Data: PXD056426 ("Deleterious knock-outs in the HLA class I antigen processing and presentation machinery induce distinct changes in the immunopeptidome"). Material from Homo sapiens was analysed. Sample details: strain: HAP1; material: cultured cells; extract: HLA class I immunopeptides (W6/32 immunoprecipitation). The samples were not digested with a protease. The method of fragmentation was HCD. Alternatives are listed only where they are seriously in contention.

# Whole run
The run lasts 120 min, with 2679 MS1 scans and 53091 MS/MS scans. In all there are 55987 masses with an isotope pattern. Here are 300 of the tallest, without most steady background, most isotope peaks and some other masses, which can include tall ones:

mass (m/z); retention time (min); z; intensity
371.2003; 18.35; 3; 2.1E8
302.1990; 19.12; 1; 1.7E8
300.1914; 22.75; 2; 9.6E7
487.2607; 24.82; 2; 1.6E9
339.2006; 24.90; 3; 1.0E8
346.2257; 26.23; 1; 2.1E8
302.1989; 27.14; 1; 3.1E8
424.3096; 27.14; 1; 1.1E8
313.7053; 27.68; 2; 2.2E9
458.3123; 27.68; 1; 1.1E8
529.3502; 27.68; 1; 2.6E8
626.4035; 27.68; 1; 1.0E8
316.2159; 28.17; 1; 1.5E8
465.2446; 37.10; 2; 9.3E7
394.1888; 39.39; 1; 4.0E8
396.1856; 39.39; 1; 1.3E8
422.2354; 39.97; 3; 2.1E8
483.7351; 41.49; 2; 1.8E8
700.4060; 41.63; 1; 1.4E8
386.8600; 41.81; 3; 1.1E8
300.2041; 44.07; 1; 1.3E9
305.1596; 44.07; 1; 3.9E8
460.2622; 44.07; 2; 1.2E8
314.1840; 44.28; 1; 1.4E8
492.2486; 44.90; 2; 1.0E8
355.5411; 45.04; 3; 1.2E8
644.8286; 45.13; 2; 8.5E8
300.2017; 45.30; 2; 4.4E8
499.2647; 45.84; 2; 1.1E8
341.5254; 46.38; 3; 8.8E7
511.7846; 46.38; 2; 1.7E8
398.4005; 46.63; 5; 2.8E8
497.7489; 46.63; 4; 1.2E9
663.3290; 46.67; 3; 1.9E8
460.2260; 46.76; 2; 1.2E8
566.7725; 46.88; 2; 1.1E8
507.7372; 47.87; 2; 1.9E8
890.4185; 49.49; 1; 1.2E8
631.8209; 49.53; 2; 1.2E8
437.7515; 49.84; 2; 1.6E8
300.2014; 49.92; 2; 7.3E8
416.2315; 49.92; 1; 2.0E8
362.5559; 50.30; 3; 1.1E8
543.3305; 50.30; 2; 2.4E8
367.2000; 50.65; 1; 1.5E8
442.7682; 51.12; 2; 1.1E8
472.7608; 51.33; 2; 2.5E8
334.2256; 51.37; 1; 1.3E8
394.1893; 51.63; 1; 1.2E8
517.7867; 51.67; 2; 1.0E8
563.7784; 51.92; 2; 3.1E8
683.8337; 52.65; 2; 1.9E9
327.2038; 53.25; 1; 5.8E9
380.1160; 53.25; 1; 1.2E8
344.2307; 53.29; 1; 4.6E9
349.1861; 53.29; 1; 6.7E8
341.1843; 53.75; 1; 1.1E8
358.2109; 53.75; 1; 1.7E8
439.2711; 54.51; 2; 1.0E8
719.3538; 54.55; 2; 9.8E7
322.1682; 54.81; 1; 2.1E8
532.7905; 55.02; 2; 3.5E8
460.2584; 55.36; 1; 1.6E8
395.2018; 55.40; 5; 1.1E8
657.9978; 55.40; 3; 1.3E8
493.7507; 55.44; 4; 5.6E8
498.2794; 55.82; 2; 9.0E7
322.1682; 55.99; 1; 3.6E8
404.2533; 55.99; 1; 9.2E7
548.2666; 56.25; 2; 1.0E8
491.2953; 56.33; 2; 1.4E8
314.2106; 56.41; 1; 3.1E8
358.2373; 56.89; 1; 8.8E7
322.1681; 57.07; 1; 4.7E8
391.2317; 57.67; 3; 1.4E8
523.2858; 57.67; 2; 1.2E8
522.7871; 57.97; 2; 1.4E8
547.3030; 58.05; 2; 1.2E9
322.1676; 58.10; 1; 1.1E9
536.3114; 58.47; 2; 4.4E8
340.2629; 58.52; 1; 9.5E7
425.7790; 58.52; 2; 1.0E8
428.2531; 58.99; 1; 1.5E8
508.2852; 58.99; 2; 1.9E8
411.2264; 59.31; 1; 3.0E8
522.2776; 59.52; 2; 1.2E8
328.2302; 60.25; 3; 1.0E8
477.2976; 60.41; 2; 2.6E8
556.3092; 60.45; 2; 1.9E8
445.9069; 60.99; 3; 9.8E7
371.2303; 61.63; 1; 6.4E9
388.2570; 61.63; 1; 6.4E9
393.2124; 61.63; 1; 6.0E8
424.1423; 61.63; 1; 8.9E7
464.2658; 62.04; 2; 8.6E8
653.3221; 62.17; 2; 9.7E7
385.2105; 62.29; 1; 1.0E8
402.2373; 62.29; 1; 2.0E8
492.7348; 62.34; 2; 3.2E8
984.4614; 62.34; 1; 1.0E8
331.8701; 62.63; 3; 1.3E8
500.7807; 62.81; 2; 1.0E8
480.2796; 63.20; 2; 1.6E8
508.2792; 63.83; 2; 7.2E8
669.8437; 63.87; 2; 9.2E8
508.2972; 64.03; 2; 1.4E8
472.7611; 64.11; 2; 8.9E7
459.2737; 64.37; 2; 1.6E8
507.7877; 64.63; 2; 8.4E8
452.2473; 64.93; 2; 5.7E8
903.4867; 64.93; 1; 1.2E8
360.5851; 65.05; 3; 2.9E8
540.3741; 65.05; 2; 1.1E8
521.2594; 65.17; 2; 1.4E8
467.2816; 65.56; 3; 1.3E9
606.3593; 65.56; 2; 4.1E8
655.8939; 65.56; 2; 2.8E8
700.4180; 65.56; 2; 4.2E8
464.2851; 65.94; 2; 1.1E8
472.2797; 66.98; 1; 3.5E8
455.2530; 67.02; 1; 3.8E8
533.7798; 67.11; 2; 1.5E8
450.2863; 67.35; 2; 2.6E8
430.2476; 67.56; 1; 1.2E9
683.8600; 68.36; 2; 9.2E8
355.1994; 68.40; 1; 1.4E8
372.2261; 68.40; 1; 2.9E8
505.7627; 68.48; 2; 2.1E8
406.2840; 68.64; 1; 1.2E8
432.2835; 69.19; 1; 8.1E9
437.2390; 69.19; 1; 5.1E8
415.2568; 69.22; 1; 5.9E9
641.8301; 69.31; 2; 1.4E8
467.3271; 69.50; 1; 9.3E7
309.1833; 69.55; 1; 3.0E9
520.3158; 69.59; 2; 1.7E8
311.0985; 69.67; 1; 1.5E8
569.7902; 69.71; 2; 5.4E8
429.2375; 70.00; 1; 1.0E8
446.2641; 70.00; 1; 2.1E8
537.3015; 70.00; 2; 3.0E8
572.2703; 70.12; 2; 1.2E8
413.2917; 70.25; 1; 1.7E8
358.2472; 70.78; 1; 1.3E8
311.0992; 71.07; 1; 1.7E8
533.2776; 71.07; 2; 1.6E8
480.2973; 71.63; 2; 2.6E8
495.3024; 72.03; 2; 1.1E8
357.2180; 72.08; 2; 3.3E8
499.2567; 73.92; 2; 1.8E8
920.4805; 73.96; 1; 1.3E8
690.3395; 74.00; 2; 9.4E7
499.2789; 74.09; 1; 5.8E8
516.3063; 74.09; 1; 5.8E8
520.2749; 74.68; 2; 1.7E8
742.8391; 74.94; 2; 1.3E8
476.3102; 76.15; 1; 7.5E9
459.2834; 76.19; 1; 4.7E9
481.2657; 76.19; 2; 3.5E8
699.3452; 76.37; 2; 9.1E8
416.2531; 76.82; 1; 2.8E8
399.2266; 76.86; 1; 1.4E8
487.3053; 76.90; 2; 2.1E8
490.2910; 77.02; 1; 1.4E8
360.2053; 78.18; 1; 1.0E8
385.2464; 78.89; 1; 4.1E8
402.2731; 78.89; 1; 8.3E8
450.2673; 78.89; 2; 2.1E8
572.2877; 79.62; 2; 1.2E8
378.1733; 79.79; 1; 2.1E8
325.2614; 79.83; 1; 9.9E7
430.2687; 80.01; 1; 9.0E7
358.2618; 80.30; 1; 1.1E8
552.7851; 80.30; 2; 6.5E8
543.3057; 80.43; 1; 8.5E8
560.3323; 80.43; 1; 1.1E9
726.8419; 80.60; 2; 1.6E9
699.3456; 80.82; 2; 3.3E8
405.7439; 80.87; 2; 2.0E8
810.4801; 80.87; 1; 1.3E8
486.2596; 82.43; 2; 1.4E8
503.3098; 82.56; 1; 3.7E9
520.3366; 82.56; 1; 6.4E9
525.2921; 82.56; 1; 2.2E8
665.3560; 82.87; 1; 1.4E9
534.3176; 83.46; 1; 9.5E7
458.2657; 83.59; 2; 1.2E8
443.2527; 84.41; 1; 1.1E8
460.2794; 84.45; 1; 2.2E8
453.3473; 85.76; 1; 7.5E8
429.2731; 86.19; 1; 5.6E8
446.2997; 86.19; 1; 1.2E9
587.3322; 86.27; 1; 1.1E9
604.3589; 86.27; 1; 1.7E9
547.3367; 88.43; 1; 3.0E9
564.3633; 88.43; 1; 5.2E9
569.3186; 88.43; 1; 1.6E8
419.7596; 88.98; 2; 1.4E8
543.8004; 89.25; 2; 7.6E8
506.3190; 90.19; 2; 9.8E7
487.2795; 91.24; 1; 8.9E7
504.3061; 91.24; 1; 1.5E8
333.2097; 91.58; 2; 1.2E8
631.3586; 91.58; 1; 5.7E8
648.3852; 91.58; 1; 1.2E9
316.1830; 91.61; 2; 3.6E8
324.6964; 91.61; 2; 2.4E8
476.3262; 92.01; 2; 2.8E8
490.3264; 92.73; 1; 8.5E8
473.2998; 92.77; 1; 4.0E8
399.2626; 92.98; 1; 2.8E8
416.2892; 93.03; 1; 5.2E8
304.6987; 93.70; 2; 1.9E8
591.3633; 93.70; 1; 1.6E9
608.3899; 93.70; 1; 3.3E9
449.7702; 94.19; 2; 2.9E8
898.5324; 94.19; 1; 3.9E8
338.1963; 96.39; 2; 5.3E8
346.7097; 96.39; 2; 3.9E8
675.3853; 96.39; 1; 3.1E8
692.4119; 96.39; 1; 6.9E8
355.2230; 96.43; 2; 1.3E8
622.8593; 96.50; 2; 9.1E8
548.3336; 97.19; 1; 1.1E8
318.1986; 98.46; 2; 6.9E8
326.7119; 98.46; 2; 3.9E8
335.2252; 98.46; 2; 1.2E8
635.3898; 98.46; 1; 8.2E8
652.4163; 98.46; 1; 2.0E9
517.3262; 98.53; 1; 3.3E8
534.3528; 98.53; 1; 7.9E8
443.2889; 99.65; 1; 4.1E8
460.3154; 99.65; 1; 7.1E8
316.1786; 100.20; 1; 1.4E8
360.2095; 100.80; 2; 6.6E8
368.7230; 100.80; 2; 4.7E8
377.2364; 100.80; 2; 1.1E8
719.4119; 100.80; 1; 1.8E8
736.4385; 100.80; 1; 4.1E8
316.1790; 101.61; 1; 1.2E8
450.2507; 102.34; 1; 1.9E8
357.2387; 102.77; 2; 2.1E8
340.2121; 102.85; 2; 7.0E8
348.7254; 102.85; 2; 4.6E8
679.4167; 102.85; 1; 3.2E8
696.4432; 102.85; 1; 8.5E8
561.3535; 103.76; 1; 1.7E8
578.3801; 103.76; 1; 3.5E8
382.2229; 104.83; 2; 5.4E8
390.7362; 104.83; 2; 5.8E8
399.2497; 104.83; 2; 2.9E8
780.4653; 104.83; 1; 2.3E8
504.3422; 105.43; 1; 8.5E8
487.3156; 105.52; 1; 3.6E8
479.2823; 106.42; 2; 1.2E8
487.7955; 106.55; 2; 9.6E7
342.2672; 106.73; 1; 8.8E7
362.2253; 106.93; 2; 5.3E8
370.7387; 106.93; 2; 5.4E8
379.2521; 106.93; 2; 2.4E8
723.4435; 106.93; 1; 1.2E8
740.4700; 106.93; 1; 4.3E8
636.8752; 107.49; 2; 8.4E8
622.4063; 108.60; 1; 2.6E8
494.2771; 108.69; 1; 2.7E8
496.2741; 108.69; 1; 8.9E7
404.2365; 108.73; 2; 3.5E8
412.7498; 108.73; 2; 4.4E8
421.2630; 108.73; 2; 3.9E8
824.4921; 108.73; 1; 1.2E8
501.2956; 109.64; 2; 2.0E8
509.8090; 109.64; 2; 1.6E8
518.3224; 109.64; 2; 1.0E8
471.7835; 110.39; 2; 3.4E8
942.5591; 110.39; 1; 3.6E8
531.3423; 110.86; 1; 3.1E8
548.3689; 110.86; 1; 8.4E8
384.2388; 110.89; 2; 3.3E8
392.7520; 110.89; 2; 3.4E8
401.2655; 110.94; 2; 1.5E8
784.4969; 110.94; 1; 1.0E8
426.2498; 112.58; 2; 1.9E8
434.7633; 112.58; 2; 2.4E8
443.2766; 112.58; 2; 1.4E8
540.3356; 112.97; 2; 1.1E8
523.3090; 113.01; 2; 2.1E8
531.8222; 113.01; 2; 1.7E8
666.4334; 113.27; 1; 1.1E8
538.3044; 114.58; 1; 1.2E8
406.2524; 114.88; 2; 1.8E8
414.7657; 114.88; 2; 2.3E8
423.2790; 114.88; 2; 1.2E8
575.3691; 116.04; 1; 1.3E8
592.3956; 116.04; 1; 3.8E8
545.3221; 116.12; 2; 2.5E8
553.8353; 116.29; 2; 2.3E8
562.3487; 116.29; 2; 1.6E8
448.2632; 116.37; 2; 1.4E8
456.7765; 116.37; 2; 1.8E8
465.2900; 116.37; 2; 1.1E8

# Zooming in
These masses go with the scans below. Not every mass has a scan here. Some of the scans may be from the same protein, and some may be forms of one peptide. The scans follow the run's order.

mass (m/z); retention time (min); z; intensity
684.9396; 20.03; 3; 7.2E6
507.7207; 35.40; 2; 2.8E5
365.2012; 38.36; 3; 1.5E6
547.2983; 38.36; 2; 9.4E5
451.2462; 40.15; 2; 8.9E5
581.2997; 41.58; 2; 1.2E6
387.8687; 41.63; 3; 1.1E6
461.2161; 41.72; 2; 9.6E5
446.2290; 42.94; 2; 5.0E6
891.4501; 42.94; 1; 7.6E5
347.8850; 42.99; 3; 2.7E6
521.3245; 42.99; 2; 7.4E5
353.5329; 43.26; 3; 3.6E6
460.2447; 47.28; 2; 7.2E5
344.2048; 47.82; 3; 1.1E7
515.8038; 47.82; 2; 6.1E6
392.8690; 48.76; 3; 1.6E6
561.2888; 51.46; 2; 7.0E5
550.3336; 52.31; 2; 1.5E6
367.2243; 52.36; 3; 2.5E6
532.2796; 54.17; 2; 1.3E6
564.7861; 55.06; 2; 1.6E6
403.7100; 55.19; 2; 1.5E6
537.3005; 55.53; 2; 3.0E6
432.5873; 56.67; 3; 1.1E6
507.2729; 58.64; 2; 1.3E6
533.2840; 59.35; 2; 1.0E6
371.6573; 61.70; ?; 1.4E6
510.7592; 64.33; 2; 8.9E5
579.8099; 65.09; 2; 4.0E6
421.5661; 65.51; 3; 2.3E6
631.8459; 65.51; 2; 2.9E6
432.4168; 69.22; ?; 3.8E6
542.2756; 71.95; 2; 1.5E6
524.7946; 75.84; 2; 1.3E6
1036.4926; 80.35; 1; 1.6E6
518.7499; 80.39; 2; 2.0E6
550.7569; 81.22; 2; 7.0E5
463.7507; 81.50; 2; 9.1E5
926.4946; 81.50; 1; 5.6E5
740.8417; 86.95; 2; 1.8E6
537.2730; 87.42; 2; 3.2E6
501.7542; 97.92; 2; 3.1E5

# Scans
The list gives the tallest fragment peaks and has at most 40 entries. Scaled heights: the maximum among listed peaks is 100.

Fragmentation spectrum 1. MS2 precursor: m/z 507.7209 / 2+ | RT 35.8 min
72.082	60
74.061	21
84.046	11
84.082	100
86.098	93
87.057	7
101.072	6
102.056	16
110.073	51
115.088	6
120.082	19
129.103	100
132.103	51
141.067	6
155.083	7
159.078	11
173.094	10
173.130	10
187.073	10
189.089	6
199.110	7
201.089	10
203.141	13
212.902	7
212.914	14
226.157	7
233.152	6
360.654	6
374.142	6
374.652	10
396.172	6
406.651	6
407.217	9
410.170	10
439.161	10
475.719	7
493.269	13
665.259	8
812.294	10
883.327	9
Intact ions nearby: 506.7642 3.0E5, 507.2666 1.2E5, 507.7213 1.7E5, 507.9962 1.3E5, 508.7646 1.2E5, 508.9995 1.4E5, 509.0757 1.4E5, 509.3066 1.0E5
Best match: GEDHPEM(+15.99)AL
Est. probability: 99%
Not ruled out: none in contention
Labelled peaks: L/I immonium 86.098 | H immonium 110.073 | y1 132.103 | E immonium 102.056 | y2 203.141 | E-H2O immonium 84.046 | a2 159.078 | b2 187.073 | b7 812.294 | b4 439.161 | b8 883.327 | b6 665.259 | p-CH4SO^2 475.719 | b7^2 406.651 | int(PEM(+15.99)) 374.142

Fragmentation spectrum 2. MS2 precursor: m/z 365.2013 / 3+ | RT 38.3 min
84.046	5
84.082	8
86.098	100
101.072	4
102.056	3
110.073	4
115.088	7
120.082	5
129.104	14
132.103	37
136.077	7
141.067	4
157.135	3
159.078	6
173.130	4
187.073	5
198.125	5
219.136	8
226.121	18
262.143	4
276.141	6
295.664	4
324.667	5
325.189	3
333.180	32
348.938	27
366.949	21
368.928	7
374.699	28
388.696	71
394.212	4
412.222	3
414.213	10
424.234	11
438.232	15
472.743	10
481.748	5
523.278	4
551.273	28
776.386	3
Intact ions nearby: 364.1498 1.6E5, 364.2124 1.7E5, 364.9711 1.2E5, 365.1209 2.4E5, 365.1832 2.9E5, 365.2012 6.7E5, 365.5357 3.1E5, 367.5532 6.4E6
Best match: GEARHPQVSL
Est. probability: 99%
Not ruled out: none in contention
Labelled peaks: L/I immonium 86.098 | b7^2 388.696 | y1 132.103 | b5 551.273 | int(PQ) 226.121 | b8^2 438.232 | b9-H2O^2 472.743 | b4 414.213 | y2 219.136 | a2 159.078 | b5^2 276.141 | b9^2 481.748 | int(PQ-CO) 198.125 | b6^2 324.667 | b2 187.073 | E-H2O immonium 84.046 | H immonium 110.073 | a5 523.278 | Q immonium 101.072 | int(PQV) 325.189 | int(PQVS) 412.222 | b7 776.386 | E immonium 102.056

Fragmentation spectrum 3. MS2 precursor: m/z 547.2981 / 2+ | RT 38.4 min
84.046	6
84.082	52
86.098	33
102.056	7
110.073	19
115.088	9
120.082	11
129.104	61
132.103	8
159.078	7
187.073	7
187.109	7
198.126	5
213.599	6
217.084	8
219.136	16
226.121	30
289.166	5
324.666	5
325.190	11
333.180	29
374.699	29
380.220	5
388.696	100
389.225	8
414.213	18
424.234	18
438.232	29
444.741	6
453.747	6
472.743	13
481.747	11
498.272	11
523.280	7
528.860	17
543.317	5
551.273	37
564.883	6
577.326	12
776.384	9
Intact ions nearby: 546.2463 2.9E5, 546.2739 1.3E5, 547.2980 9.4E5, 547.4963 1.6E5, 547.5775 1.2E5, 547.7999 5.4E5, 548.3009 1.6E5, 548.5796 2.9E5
Same neutral mass as scan 2, in a different charge state and at about the same time. Shared peaks include that scan's b5, b6^2, b7, b7^2, b8^2, b9^2, y1 and y2.
Best match: GEARHPQVSL
Est. probability: 99%
Not ruled out: none in contention
Labelled peaks: b7^2 388.696 | b5 551.273 | L/I immonium 86.098 | int(PQ) 226.121 | b8^2 438.232 | H immonium 110.073 | b4 414.213 | y2 219.136 | b9-H2O^2 472.743 | b9^2 481.747 | int(PQV) 325.190 | b7 776.384 | y1 132.103 | b2 187.073 | a5 523.280 | E immonium 102.056 | int(VS) 187.109 | a2 159.078 | E-H2O immonium 84.046 | int(PQ-CO) 198.126 | y5 543.317 | b6^2 324.666

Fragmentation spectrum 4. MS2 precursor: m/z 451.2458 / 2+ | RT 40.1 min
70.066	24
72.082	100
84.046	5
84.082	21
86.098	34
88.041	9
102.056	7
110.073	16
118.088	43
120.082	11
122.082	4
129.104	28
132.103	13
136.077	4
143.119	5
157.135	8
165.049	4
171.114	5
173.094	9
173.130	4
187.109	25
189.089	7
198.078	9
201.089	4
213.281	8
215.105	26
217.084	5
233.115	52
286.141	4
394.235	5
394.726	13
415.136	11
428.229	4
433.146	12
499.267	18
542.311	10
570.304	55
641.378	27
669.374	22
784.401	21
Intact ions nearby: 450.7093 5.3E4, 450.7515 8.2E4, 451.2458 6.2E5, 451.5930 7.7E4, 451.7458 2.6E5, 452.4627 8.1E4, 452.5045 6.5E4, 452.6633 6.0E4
Best match: REAAAAVDV
Est. probability: 99%
Not ruled out: none in contention
Labelled peaks: V immonium 72.082 | b6 570.304 | y2 233.115 | y1 118.088 | a7 641.378 | y2-H2O 215.105 | b7 669.374 | b8 784.401 | b5 499.267 | a6 542.311 | int(EA-CO) 173.094 | D immonium 88.041 | E immonium 102.056 | E-H2O immonium 84.046 | int(AV-CO) 143.119 | int(AV) 171.114 | b4 428.229 | int(AVD) 286.141 | int(EA) 201.089

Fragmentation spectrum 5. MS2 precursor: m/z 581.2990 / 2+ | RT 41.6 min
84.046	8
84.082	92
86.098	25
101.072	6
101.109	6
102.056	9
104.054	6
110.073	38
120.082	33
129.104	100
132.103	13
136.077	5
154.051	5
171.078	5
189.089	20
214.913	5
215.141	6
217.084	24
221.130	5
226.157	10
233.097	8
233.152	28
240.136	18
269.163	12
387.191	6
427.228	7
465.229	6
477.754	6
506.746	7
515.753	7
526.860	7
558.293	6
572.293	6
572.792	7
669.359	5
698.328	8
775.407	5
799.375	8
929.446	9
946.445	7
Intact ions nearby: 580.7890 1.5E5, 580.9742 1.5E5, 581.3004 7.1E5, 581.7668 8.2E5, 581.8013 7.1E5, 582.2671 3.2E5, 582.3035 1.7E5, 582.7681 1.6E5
Best match: KEEGPKEMTL
Est. probability: 90%
Not ruled out: none in contention
Labelled peaks: K-NH3 immonium 84.082 | y2 233.152 | L/I immonium 86.098 | b2-H2O 240.136 | y1 132.103 | E immonium 102.056 | b8 929.446 | E-H2O immonium 84.046 | p-NH3^2 572.792 | b9^2 515.753 | b9-H2O^2 506.746 | M immonium 104.054 | a1 101.109 | b3 387.191 | y2-H2O 215.141 | p-H2O^2 572.293 | b8^2 465.229 | y7 775.407 | b6 669.359

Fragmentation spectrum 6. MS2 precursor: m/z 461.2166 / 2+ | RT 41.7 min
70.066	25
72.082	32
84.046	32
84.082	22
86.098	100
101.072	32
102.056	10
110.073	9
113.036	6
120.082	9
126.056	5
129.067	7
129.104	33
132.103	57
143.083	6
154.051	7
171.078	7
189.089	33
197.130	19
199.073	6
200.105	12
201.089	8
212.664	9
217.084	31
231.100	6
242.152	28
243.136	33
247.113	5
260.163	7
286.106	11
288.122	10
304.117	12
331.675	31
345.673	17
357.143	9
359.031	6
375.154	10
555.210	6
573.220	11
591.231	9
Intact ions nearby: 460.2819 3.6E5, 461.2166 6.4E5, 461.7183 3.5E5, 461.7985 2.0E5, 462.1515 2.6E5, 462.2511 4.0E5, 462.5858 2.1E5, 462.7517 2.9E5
Best match: SESSEAAQL
Est. probability: 99%
Not ruled out: none in contention
Labelled peaks: L/I immonium 86.098 | y1 132.103 | a2 189.089 | y2-NH3 243.136 | E-H2O immonium 84.046 | Q immonium 101.072 | b2 217.084 | y2-H2O 242.152 | b3 304.117 | int(AQ) 200.105 | b3-H2O 286.106 | b6-H2O 573.220 | int(SSEA) 375.154 | int(SEA) 288.122 | E immonium 102.056 | b6 591.231 | int(EA) 201.089 | y2 260.163 | int(AA) 143.083 | b2-H2O 199.073

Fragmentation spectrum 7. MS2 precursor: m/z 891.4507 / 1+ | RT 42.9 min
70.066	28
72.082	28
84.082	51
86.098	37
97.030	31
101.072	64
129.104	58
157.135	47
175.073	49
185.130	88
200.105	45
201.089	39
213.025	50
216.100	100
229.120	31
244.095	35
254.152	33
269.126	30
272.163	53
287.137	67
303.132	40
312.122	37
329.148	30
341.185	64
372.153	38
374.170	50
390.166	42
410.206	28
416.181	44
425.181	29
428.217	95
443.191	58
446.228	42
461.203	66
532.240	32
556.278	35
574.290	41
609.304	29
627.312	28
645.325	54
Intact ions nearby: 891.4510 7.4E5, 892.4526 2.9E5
Best match: ALSSSQAEV
Est. probability: 99%
Not ruled out: none in contention
Labelled peaks: b5-H2O 428.217 | b2 185.130 | int(SQA) 287.137 | b4-H2O 341.185 | Q immonium 101.072 | b7 645.325 | b3 272.163 | int(SSQA) 374.170 | a2 157.135 | int(SQAE) 416.181 | int(SSSQ) 390.166 | b5 446.228 | b6 574.290 | int(SSQ) 303.132 | L/I immonium 86.098 | b6-H2O 556.278 | y2-H2O 229.120 | int(SQA-H2O) 269.126 | int(QAE) 329.148 | V immonium 72.082 | b7-H2O 627.312

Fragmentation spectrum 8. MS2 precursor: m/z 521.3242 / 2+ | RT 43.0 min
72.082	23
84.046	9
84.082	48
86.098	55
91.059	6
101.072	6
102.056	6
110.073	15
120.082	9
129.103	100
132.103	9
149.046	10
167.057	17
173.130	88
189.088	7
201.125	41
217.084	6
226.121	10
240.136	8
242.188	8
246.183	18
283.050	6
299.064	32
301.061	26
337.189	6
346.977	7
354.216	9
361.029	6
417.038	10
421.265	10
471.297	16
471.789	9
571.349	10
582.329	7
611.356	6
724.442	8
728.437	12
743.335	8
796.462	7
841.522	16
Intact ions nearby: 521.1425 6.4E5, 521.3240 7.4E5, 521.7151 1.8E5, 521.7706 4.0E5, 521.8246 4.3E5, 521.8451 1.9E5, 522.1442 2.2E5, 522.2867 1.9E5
Best match: SLLKEPQKV
Est. probability: 99%
Not ruled out: none in contention
Labelled peaks: a2 173.130 | L/I immonium 86.098 | K-NH3 immonium 84.082 | b2 201.125 | V immonium 72.082 | y2 246.183 | y4 471.297 | y7 841.522 | y6 728.437 | y7^2 421.265 | b5 571.349 | int(PQ) 226.121 | int(PQK) 354.216 | E-H2O immonium 84.046 | int(LK) 242.188 | y5-H2O 582.329 | b7 796.462 | E immonium 102.056 | Q immonium 101.072

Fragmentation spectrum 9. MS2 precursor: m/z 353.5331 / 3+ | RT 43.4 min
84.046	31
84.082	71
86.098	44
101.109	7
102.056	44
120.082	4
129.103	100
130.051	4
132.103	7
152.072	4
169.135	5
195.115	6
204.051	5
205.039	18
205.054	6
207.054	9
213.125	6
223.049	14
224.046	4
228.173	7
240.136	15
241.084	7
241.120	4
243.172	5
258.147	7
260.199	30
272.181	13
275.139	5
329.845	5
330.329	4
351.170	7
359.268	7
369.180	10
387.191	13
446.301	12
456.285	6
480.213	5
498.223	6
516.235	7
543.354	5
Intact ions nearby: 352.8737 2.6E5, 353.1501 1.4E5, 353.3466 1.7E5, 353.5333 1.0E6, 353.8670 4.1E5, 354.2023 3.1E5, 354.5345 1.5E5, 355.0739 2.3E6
Best match: KEEEPSVKL
Est. probability: 99%
Not ruled out: none in contention
Labelled peaks: K-NH3 immonium 84.082 | L/I immonium 86.098 | E immonium 102.056 | E-H2O immonium 84.046 | y2 260.199 | b2-H2O 240.136 | y5^2 272.181 | b3 387.191 | y4 446.301 | b3-H2O 369.180 | b2 258.147 | b4 516.235 | a1 101.109 | y1 132.103 | y3 359.268 | b4-H2O 498.223 | y5 543.354 | y2-NH3 243.172 | b2-NH3 241.120

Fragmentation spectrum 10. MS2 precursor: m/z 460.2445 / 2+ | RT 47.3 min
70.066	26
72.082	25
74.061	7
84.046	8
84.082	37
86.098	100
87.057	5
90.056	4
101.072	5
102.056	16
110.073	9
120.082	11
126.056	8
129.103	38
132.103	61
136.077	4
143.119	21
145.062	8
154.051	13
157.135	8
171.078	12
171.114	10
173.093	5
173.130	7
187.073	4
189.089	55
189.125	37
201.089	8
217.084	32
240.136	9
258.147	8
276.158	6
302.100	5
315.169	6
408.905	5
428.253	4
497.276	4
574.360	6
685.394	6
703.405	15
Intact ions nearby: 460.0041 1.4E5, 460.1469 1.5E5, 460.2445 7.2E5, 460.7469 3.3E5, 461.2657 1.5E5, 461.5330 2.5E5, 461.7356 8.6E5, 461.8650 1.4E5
Best match: SEEKGLSGL
Est. probability: 99%
Not ruled out: none in contention
Labelled peaks: L/I immonium 86.098 | y1 132.103 | a2 189.089 | K-NH3 immonium 84.082 | y2 189.125 | b2 217.084 | E immonium 102.056 | y7 703.405 | y2-H2O 171.114 | int(SG) 145.062 | y3-H2O 258.147 | E-H2O immonium 84.046 | y3 276.158 | y6 574.360 | y7-H2O 685.394 | int(EKG) 315.169 | y5-H2O 428.253

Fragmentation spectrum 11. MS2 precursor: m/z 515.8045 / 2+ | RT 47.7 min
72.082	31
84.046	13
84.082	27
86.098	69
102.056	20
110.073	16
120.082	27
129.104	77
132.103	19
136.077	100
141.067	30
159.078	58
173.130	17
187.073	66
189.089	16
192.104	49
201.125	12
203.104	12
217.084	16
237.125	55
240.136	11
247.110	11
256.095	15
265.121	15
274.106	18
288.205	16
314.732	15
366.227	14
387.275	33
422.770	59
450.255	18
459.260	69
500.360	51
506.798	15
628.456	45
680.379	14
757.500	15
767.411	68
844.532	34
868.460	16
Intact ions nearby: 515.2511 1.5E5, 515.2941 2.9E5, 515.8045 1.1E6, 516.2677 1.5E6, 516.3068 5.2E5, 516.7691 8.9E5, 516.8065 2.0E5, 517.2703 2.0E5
Best match: GESEKLVRL
Est. probability: 99%
Not ruled out: none in contention
Labelled peaks: L/I immonium 86.098 | b2 187.073 | y7^2 422.770 | a2 159.078 | y4 500.360 | y5 628.456 | y7 844.532 | y3 387.275 | V immonium 72.082 | K-NH3 immonium 84.082 | E immonium 102.056 | y1 132.103 | b3 274.106 | b8^2 450.255 | int(ES-CO) 189.089 | int(ES) 217.084 | y2 288.205 | b3-H2O 256.095 | y6 757.500 | p-H2O^2 506.798 | y5^2 314.732 | E-H2O immonium 84.046

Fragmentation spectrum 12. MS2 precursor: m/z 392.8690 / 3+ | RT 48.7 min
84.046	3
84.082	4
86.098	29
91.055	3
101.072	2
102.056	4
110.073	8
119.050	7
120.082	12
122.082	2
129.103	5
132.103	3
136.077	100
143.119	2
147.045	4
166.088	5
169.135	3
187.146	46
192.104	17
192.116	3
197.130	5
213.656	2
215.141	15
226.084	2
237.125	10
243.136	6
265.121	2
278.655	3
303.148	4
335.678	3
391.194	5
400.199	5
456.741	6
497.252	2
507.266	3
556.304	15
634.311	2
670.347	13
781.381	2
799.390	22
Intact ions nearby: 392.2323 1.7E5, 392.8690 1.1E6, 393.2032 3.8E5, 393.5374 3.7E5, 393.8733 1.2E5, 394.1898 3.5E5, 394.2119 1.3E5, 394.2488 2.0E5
Best match: YTIENPRHF
Est. probability: 99%
Not ruled out: none in contention
Labelled peaks: Y immonium 136.077 | int(TI-CO) 187.146 | L/I immonium 86.098 | y6 799.390 | y4 556.304 | int(TI) 215.141 | y5 670.347 | F immonium 120.082 | a2 237.125 | H immonium 110.073 | y7^2 456.741 | int(IE) 243.136 | int(TI-H2O) 197.130 | y1 166.088 | y6-H2O^2 391.194 | y6^2 400.199 | y2 303.148 | E immonium 102.056 | y5^2 335.678 | E-H2O immonium 84.046 | y8^2 507.266 | y4^2 278.655 | b2 265.121 | y6-H2O 781.381 | b8-H2O^2 497.252

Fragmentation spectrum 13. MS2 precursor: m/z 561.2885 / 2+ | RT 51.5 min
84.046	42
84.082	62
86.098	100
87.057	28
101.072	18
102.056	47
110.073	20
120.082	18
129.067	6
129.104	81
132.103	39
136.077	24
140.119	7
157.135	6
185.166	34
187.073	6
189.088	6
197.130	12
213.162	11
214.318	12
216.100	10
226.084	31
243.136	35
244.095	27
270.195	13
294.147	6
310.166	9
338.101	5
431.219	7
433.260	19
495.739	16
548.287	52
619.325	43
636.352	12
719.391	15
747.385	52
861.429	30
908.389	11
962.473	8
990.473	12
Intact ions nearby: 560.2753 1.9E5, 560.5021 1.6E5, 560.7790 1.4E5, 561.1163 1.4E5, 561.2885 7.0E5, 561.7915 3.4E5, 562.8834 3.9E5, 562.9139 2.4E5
Best match: RIYDAQNEL
Est. probability: 99%
Not ruled out: none in contention
Labelled peaks: L/I immonium 86.098 | b6 747.385 | b4 548.287 | E immonium 102.056 | b5 619.325 | E-H2O immonium 84.046 | y1 132.103 | y2-H2O 243.136 | int(NE-H2O) 226.084 | b7 861.429 | N immonium 87.057 | int(NE) 244.095 | Y immonium 136.077 | b3 433.260 | Q immonium 101.072 | b8^2 495.739 | a6 719.391 | b2 270.195 | b8 990.473 | int(NE-CO) 216.100 | b5^2 310.166 | a8 962.473 | b7^2 431.219 | int(DA) 187.073

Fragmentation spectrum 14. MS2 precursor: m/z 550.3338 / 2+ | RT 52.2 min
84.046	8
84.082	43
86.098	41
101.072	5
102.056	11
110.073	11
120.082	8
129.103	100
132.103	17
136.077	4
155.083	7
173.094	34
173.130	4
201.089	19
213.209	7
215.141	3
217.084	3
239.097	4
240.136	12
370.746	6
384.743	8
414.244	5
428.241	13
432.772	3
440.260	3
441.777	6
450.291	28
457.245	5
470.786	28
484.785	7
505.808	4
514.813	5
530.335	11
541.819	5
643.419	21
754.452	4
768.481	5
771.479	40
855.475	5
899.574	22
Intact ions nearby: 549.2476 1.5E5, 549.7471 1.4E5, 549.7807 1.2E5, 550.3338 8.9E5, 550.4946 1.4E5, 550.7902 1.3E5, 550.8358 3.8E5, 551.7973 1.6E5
Best match: AEKQLREIL
Est. probability: 99%
Not ruled out: none in contention
Labelled peaks: K-NH3 immonium 84.082 | L/I immonium 86.098 | y6 771.479 | a2 173.094 | y7^2 450.291 | y7 899.574 | y5 643.419 | b2 201.089 | y1 132.103 | b7^2 428.241 | y4 530.335 | E immonium 102.056 | E-H2O immonium 84.046 | b8^2 484.785 | y7-NH3^2 441.777 | b7 855.475 | Q immonium 101.072 | y8^2 514.813 | b4 457.245 | p-NH3^2 541.819 | y6-NH3 754.452 | y8-H2O^2 505.808

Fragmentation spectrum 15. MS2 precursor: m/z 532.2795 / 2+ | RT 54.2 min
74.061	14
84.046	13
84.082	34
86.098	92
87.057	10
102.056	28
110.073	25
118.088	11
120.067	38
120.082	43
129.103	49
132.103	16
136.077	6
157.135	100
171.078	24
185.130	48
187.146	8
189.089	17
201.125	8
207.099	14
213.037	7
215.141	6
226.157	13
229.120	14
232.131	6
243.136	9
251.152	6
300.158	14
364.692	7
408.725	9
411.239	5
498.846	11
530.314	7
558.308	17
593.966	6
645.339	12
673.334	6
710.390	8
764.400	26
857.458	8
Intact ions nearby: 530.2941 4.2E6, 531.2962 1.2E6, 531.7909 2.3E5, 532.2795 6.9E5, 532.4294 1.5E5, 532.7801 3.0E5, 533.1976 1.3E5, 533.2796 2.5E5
Best match: ALDPKANFST
Est. probability: 99%
Not ruled out: none in contention
Labelled peaks: a2 157.135 | L/I immonium 86.098 | b2 185.130 | F immonium 120.082 | y1 120.067 | K-NH3 immonium 84.082 | y1-H2O 102.056 | y7 764.400 | y2-H2O 189.089 | int(PKANF) 558.308 | T immonium 74.061 | b3 300.158 | y2 207.099 | int(LD) 229.120 | int(PK) 226.157 | int(PKANFS) 645.339 | N immonium 87.057 | b7 710.390 | b8 857.458 | int(LD-CO) 201.125 | int(PKAN) 411.239

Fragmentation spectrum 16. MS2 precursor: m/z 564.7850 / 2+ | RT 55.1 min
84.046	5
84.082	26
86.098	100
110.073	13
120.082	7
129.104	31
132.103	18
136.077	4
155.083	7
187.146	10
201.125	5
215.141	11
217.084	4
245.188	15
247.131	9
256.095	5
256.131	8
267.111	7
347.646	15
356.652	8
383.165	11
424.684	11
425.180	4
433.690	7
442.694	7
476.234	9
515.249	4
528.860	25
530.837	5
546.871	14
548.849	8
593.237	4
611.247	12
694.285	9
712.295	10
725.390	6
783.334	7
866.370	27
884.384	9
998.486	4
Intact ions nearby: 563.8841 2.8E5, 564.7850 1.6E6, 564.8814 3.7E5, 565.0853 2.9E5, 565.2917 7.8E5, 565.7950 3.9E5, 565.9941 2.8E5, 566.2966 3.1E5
Best match: HEESQTATLL
Est. probability: 99%
Not ruled out: none in contention
Labelled peaks: L/I immonium 86.098 | b8-H2O 866.370 | y1 132.103 | y2 245.188 | b6-H2O^2 347.646 | H immonium 110.073 | b5 611.247 | int(TL) 215.141 | b7-H2O^2 383.165 | b6 712.295 | int(TL-CO) 187.146 | b8 884.384 | b6-H2O 694.285 | b6^2 356.652 | b8^2 442.694 | b8-H2O^2 433.690 | b2 267.111 | b7 783.334 | E-H2O immonium 84.046 | b5-H2O 593.237 | int(ES) 217.084

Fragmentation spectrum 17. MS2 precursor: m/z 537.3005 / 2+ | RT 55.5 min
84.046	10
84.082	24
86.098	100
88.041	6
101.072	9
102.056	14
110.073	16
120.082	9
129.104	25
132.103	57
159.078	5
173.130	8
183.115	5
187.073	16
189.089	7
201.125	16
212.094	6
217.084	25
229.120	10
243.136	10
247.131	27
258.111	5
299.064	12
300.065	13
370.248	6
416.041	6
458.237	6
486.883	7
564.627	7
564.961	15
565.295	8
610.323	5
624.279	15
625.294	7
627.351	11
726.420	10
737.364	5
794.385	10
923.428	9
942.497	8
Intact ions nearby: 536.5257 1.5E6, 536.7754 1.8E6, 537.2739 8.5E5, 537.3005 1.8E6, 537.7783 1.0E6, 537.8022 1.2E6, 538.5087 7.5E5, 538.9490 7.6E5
Best match: KLQEQVTDL
Est. probability: 99%
Not ruled out: none in contention
Labelled peaks: L/I immonium 86.098 | y1 132.103 | y2 247.131 | int(TD) 217.084 | K-NH3 immonium 84.082 | int(VT) 201.125 | E immonium 102.056 | b5 627.351 | E-H2O immonium 84.046 | b6 726.420 | y2-H2O 229.120 | Q immonium 101.072 | int(VT-CO) 173.130 | b8 942.497 | int(TD-CO) 189.089 | b3 370.248 | D immonium 88.041 | int(QE) 258.111 | int(VT-H2O) 183.115 | b5-NH3 610.323

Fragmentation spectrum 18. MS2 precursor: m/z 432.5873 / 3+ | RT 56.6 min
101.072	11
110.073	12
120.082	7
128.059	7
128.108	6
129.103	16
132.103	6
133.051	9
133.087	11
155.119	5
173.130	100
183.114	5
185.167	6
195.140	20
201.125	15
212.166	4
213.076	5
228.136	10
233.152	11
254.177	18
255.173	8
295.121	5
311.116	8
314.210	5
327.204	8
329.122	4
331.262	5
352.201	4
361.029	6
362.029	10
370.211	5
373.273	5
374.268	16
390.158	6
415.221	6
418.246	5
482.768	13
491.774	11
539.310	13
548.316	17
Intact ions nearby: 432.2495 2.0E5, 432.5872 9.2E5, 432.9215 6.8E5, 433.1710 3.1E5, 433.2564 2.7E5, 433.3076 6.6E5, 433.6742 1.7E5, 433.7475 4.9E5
Best match: TVLNEKQLHTL
Est. probability: 99%
Not ruled out: none in contention
Labelled peaks: a2 173.130 | y9^2 548.316 | b2 201.125 | y9-H2O^2 539.310 | y8-H2O^2 482.768 | H immonium 110.073 | Q immonium 101.072 | y2 233.152 | y8^2 491.774 | int(LN) 228.136 | int(VLN) 327.204 | y1 132.103 | b2-H2O 183.114 | y3 370.211 | b3 314.210 | y3-H2O 352.201

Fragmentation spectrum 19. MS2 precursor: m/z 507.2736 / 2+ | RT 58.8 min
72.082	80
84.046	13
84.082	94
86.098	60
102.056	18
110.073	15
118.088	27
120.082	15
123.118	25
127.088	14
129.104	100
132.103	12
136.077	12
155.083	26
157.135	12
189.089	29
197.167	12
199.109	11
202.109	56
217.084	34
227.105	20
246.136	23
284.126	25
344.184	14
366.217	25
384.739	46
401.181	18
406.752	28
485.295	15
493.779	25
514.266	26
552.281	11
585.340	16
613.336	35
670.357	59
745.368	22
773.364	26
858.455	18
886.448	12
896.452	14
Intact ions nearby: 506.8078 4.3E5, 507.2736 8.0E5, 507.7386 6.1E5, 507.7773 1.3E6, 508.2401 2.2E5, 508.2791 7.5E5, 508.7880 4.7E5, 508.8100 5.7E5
Best match: REDLVGPEV
Est. probability: 99%
Not ruled out: none in contention
Labelled peaks: V immonium 72.082 | L/I immonium 86.098 | b6 670.357 | b5 613.336 | y1 118.088 | b4 514.266 | int(GPE) 284.126 | b3 401.181 | E immonium 102.056 | a5 585.340 | b8 896.452 | y3 344.184 | E-H2O immonium 84.046

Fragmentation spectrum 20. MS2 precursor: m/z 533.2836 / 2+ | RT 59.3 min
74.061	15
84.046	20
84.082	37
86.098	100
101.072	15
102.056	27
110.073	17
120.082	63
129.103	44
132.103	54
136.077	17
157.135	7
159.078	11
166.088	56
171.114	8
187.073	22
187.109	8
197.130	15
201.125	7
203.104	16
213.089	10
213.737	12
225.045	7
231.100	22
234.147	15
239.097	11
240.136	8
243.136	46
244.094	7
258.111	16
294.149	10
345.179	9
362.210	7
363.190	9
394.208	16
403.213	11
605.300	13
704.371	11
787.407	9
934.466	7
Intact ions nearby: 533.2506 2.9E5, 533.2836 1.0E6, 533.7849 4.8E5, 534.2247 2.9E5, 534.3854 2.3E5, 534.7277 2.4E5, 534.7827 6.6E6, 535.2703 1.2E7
Best match: KELSM(+15.99)VTEL
Est. probability: 99%
Not ruled out: none in contention
Labelled peaks: L/I immonium 86.098 | y1 132.103 | y2-H2O 243.136 | K-NH3 immonium 84.082 | E immonium 102.056 | E-H2O immonium 84.046 | b7-H2O^2 394.208 | T immonium 74.061 | b5 605.300 | b7^2 403.213 | b6 704.371 | b5-H2O^2 294.149 | b7-H2O 787.407 | b2-H2O 240.136 | b8 934.466

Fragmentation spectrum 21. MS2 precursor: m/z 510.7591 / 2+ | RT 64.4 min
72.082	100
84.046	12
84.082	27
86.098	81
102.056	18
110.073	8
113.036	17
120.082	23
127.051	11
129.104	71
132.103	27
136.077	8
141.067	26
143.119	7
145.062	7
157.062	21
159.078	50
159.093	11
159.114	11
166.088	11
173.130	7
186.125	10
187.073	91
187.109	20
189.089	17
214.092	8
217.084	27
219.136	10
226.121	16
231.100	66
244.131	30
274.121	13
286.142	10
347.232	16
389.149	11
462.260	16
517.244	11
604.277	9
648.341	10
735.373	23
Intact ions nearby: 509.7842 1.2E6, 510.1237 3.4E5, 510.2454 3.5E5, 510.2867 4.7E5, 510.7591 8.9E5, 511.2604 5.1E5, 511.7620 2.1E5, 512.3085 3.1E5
Best match: GEVSWDKSL
Est. probability: 99%
Not ruled out: none in contention
Labelled peaks: V immonium 72.082 | b2 187.073 | L/I immonium 86.098 | a2 159.078 | int(DK) 244.131 | K-NH3 immonium 84.082 | y1 132.103 | y6 735.373 | int(VS) 187.109 | E immonium 102.056 | y3 347.232 | y4 462.260 | int(SW) 274.121 | E-H2O immonium 84.046 | W immonium 159.093 | int(SWD) 389.149 | int(VS-CO) 159.114 | int(SWDK) 517.244 | y5 648.341 | y2 219.136 | b3 286.142

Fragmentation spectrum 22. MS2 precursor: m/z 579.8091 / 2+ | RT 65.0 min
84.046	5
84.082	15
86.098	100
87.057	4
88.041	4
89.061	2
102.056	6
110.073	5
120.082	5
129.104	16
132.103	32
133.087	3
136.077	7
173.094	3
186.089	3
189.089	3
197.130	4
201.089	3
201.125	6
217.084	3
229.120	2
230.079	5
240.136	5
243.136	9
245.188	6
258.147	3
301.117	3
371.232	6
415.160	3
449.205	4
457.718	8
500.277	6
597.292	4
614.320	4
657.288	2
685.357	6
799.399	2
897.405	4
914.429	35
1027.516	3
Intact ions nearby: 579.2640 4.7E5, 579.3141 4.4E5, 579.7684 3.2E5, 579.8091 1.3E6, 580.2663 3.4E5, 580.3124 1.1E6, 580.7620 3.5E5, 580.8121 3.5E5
Best match: KELENANDLL
Est. probability: 99%
Not ruled out: none in contention
Labelled peaks: L/I immonium 86.098 | b8 914.429 | y1 132.103 | K-NH3 immonium 84.082 | int(EL) 243.136 | b8^2 457.718 | E immonium 102.056 | b6 685.357 | b3 371.232 | int(DL-CO) 201.125 | y2 245.188 | b4 500.277 | int(ND) 230.079 | E-H2O immonium 84.046 | b2-H2O 240.136 | b8-NH3 897.405 | N immonium 87.057 | b8-NH3^2 449.205 | b5 614.320 | b5-NH3 597.292 | D immonium 88.041 | int(AND) 301.117 | b9 1027.516 | int(NA) 186.089 | int(NAND) 415.160 | b2 258.147 | b7 799.399 | int(DL) 229.120

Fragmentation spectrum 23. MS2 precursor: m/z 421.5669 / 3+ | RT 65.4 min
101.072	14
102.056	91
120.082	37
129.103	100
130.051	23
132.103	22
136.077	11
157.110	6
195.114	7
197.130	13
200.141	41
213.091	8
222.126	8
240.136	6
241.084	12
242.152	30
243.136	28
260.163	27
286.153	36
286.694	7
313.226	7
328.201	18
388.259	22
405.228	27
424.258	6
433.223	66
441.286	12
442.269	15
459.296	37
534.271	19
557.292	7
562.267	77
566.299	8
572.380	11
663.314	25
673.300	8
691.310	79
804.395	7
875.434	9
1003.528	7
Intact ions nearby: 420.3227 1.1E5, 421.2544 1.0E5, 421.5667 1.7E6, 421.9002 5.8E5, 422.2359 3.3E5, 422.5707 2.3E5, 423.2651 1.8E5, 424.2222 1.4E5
Best match: REFEELAKQL
Est. probability: 99%
Not ruled out: none in contention
Labelled peaks: E immonium 102.056 | b5 691.310 | b4 562.267 | b3 433.223 | int(AK) 200.141 | F immonium 120.082 | y4 459.296 | b2 286.153 | y2-H2O 242.152 | y2-NH3 243.136 | a3 405.228 | y2 260.163 | a5 663.314 | y3 388.259 | y1 132.103 | a4 534.271 | int(AKQ) 328.201 | y4-NH3 442.269 | Q immonium 101.072 | y4-H2O 441.286 | y5 572.380 | b7 875.434 | b9^2 566.299 | b5-H2O 673.300 | b8 1003.528 | b9-H2O^2 557.292 | b6 804.395 | int(LAK) 313.226 | y5^2 286.694

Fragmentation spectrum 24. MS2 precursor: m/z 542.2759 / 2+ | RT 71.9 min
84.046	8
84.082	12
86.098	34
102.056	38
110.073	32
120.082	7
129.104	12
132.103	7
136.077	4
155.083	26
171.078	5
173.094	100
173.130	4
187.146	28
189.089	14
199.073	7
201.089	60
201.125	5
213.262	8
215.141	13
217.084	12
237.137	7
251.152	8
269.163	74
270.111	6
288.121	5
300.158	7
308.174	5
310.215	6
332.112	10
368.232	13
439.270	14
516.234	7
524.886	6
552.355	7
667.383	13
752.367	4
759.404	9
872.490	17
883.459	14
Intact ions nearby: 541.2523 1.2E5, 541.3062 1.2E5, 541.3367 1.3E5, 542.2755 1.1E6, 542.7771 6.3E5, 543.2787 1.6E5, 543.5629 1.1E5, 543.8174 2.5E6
Best match: AESEDLAVHL
Est. probability: 99%
Not ruled out: none in contention
Labelled peaks: a2 173.094 | y2 269.163 | b2 201.089 | E immonium 102.056 | L/I immonium 86.098 | H immonium 110.073 | int(ES-CO) 189.089 | y8 883.459 | y4 439.270 | y3 368.232 | y6 667.383 | int(ES) 217.084 | int(SED) 332.112 | y2-H2O 251.152 | E-H2O immonium 84.046 | int(DLA) 300.158 | int(VH) 237.137 | y5 552.355 | y1 132.103 | int(ES-H2O) 199.073 | b3-H2O 270.111 | b3 288.121 | int(AVH) 308.174

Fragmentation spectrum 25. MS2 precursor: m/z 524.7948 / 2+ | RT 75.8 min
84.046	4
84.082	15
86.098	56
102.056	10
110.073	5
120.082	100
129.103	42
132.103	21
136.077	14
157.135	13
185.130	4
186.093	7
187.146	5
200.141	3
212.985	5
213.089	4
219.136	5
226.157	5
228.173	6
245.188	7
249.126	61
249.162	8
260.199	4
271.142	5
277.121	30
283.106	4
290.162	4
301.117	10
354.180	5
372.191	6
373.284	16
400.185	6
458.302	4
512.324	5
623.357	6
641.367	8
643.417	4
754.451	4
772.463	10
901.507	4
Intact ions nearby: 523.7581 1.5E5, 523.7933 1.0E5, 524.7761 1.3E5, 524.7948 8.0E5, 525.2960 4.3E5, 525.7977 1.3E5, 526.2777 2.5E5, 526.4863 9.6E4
Best match: FEEGNVKLL
Est. probability: 98%
Not ruled out: none in contention
Labelled peaks: F immonium 120.082 | a2 249.126 | L/I immonium 86.098 | b2 277.121 | y1 132.103 | y3 373.284 | K-NH3 immonium 84.082 | E immonium 102.056 | y7 772.463 | int(EGN) 301.117 | y2 245.188 | int(EGNV) 400.185 | int(VK) 228.173 | int(GNV) 271.142 | int(EGN-H2O) 283.106 | E-H2O immonium 84.046 | y7-H2O 754.451 | y6 643.417 | y8 901.507

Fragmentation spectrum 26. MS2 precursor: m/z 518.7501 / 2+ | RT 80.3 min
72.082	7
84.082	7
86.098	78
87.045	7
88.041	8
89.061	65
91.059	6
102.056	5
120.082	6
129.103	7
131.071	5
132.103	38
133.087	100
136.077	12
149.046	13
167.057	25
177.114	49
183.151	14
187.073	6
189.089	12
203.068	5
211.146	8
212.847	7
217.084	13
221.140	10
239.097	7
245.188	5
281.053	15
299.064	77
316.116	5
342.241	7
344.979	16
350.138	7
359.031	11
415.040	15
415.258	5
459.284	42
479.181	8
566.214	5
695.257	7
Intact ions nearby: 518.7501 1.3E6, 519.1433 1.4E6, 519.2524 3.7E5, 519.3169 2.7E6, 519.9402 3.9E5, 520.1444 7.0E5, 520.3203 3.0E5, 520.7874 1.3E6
Best match: SEYGEEPIL
Est. probability: 99%
Not ruled out: none in contention
Labelled peaks: L/I immonium 86.098 | y1 132.103 | b2 217.084 | a2 189.089 | Y immonium 136.077 | int(EYGE) 479.181 | int(EYG) 350.138 | b6 695.257 | y3 342.241 | int(GEE) 316.116 | E immonium 102.056 | y2 245.188 | b5 566.214

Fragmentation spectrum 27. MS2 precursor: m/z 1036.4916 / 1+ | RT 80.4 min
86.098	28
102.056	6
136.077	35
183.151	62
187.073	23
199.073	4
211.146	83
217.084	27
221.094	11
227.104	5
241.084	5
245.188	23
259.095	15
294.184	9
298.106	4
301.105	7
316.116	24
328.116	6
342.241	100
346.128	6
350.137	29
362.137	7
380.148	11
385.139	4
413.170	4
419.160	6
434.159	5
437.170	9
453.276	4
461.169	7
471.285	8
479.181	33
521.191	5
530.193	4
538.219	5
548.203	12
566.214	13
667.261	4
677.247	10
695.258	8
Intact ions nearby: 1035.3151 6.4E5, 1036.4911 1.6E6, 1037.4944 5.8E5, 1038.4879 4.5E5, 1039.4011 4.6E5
The same neutral mass as scan 26, at another charge and at about the same time. The peaks in common include that scan's b2, b5, b6, y2 and y3.
Best match: SEYGEEPIL
Est. probability: 99%
Not ruled out: none in contention
Labelled peaks: y3 342.241 | int(PI) 211.146 | int(PI-CO) 183.151 | Y immonium 136.077 | int(EYGE) 479.181 | int(EYG) 350.137 | L/I immonium 86.098 | b2 217.084 | int(GEE) 316.116 | int(GE) 187.073 | y2 245.188 | int(EE) 259.095 | b5 566.214 | b5-H2O 548.203 | b3 380.148 | int(YG) 221.094 | b6-H2O 677.247 | b4 437.170 | b6 695.258 | y4 471.285 | b4-H2O 419.160 | E immonium 102.056 | int(EP) 227.104 | int(EE-H2O) 241.084 | a5 538.219 | int(GEE-H2O) 298.106 | a6 667.261 | y4-H2O 453.276 | int(GEEP) 413.170

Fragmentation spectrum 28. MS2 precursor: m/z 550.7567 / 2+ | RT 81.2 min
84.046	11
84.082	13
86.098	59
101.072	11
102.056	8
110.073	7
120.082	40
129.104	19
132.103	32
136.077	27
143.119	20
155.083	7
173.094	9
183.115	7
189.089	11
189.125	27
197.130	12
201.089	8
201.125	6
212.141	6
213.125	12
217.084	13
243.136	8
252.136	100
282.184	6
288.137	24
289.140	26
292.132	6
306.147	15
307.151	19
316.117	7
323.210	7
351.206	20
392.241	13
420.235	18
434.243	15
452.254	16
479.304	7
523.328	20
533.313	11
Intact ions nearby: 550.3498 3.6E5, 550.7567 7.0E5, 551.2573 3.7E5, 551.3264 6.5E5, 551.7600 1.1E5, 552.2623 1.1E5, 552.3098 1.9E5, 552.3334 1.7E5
Best match: SETSGGM(+15.99)FVGL
Est. probability: 90%
Not ruled out: none in contention
Labelled peaks: L/I immonium 86.098 | F immonium 120.082 | y1 132.103 | y2 189.125 | b2 217.084 | a2 189.089 | E-H2O immonium 84.046 | E immonium 102.056

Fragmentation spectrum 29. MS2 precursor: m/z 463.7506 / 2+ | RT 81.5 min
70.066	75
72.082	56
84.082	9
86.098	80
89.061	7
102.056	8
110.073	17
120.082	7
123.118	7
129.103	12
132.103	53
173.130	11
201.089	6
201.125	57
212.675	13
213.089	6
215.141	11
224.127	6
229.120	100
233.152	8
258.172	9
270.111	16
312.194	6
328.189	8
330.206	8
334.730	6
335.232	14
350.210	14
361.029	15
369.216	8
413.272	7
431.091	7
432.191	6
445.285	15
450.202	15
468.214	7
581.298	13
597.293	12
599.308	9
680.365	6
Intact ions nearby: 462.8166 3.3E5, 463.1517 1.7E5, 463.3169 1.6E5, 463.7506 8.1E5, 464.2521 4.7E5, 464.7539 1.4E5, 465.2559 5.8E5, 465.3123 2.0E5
Best match: VEVPDGPTL
Est. probability: 99%
Not ruled out: none in contention
Labelled peaks: b2 229.120 | L/I immonium 86.098 | P immonium 70.066 | a2 201.125 | V immonium 72.082 | y1 132.103 | int(PDG) 270.111 | y6-H2O 581.298 | b6 597.293 | y2-H2O 215.141 | y6 599.308 | y2 233.152 | E immonium 102.056 | b3 328.189 | y3 330.206 | y4-H2O 369.216 | int(PDGPT) 468.214 | y7-H2O 680.365 | int(PD) 213.089 | y3-H2O 312.194

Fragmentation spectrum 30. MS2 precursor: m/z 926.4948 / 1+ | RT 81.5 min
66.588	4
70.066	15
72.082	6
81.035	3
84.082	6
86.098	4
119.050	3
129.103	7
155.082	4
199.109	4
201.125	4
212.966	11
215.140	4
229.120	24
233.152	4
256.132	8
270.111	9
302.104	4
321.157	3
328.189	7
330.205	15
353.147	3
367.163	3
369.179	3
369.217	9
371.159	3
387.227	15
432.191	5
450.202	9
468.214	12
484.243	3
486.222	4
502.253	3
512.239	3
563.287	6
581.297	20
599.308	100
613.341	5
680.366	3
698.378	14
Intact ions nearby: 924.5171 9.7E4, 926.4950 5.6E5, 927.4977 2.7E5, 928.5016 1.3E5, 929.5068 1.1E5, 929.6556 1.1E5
The same neutral mass as scan 29, in a different charge state and at about the same time. The peaks in common include that scan's b2, b3, y2, y3 and y6.
Best match: VEVPDGPTL
Est. probability: 99%
Not ruled out: none in contention
Labelled peaks: y6 599.308 | b2 229.120 | y6-H2O 581.297 | y4 387.227 | P immonium 70.066 | y3 330.205 | y7 698.378 | int(PDGPT) 468.214 | int(PDG) 270.111 | y4-H2O 369.217 | int(GPT) 256.132 | b3 328.189 | V immonium 72.082 | int(GP) 155.082 | int(PT) 199.109 | y2-H2O 215.140 | y2 233.152 | a2 201.125 | L/I immonium 86.098 | y5 502.253 | int(VPDG) 369.179 | int(DGPT) 371.159 | y7-H2O 680.366 | y5-H2O 484.243 | int(PDGP) 367.163

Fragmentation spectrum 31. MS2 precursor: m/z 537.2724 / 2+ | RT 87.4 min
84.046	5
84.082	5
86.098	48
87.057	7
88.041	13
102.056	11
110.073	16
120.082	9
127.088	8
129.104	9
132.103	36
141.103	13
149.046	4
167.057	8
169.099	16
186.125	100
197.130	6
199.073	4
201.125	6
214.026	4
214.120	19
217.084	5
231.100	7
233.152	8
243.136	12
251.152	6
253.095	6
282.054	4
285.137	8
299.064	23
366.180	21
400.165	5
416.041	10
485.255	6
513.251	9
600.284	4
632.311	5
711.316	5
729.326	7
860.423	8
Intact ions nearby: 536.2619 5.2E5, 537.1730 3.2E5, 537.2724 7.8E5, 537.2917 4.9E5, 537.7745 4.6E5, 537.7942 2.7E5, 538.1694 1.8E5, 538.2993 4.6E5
Best match: NVLDHFSEL
Est. probability: 90%
Not ruled out: none in contention
Labelled peaks: a2 186.125 | L/I immonium 86.098 | y1 132.103 | int(LDH) 366.180 | b2 214.120 | H immonium 110.073 | D immonium 88.041 | y2-H2O 243.136 | E immonium 102.056 | int(LDHF) 513.251 | F immonium 120.082 | y7 860.423 | int(HF) 285.137 | a1 87.057 | y6-H2O 729.326 | int(DH) 253.095 | E-H2O immonium 84.046 | int(SE) 217.084 | int(DHF) 400.165 | y5 632.311 | int(SE-H2O) 199.073

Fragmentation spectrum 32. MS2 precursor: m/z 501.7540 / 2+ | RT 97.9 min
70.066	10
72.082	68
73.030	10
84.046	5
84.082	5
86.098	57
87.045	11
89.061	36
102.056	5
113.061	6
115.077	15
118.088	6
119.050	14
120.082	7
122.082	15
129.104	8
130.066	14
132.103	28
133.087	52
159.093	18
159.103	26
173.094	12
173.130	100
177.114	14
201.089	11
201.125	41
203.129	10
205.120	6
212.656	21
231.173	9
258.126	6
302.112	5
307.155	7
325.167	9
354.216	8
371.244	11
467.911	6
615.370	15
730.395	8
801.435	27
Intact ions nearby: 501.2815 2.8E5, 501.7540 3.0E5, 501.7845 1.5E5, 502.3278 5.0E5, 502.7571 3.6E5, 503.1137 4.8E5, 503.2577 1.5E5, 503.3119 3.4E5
Best match: AEADGAAWVL
Est. probability: 90%
Not ruled out: none in contention
Labelled peaks: V immonium 72.082 | L/I immonium 86.098 | y1 132.103 | W immonium 159.093 | a2 173.094 | b2 201.089 | y2 231.173 | E-H2O immonium 84.046 | E immonium 102.056
Looks chimeric with: SLADLMPRV (2+), giving y1 118.088 | b2 201.125 | y3 371.244 | y5 615.370 | y6 730.395 | y7 801.435

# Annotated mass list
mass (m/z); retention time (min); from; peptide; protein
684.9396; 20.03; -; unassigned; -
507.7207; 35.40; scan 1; GEDHPEM(+15.99)AL; CLUH
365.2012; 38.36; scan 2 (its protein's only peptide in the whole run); GEARHPQVSL; MAMLD1 (rests on one peptide)
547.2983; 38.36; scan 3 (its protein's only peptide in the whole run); GEARHPQVSL; MAMLD1 (rests on one peptide)
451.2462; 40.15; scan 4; REAAAAVDV; DIP2B (or a close relative)
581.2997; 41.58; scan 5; KEEGPKEMTL; SERBP1
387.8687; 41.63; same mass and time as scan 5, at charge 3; KEEGPKEMTL; SERBP1
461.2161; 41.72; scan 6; SESSEAAQL; WAPL
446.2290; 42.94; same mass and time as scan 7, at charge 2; ALSSSQAEV; KIFC1
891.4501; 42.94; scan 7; ALSSSQAEV; KIFC1
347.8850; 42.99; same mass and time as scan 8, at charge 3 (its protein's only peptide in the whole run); SLLKEPQKV; NCDN (rests on one peptide)
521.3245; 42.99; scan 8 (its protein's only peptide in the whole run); SLLKEPQKV; NCDN (rests on one peptide)
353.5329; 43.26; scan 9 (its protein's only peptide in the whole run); KEEEPSVKL; CHMP4A (rests on one peptide)
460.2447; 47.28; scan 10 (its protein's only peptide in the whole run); SEEKGLSGL; REXO1 (rests on one peptide)
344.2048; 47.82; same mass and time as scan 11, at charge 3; GESEKLVRL; KATNA1 (or a close relative)
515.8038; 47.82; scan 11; GESEKLVRL; KATNA1 (or a close relative)
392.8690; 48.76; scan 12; YTIENPRHF; SND1
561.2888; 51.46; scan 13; RIYDAQNEL; APPL1
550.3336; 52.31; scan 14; AEKQLREIL; SPC24
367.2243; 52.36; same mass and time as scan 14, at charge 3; AEKQLREIL; SPC24
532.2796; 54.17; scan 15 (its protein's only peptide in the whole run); ALDPKANFST; TNK2 (rests on one peptide)
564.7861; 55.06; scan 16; HEESQTATLL; RABEPK
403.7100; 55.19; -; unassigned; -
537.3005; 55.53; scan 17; KLQEQVTDL; TPR
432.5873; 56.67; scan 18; TVLNEKQLHTL; ISL1 (or a close relative)
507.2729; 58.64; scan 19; REDLVGPEV; RALGPS2
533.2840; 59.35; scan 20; KELSM(+15.99)VTEL; GOLGB1
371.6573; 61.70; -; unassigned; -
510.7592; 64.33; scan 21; GEVSWDKSL; PES1
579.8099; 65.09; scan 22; KELENANDLL; TPR
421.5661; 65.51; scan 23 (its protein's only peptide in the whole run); REFEELAKQL; GPRASP2 (rests on one peptide)
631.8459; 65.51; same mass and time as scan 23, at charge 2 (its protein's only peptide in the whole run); REFEELAKQL; GPRASP2 (rests on one peptide)
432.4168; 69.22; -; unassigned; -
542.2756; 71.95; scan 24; AESEDLAVHL; RALGPS2
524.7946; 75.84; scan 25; FEEGNVKLL; ARID2
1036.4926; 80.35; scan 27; SEYGEEPIL; ZNF609
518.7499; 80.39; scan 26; SEYGEEPIL; ZNF609
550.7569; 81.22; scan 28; SETSGGM(+15.99)FVGL; TMEM43
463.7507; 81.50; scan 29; VEVPDGPTL; AGTPBP1
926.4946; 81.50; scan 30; VEVPDGPTL; AGTPBP1
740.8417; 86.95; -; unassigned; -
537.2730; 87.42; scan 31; NVLDHFSEL; CLUH
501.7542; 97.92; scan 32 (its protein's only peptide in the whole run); AEADGAAWVL; PDCD7 (rests on one peptide)

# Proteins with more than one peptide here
- Scans 1 and 31: 2 peptides of Clustered mitochondria protein homolog (CLUH, O75153). These scans cover residues 96-104 and 1097-1105 of its 1309 residues.
- Scans 17 and 22: 2 peptides of Nucleoprotein TPR (TPR, P12270). These scans cover residues 351-360 and 699-707 of its 2363 residues.
- Scans 19 and 24: 2 peptides of Ras-specific guanine nucleotide-releasing factor RalGPS2 (RALGPS2, Q86X27). These scans cover residues 297-305 and 444-453 of its 583 residues.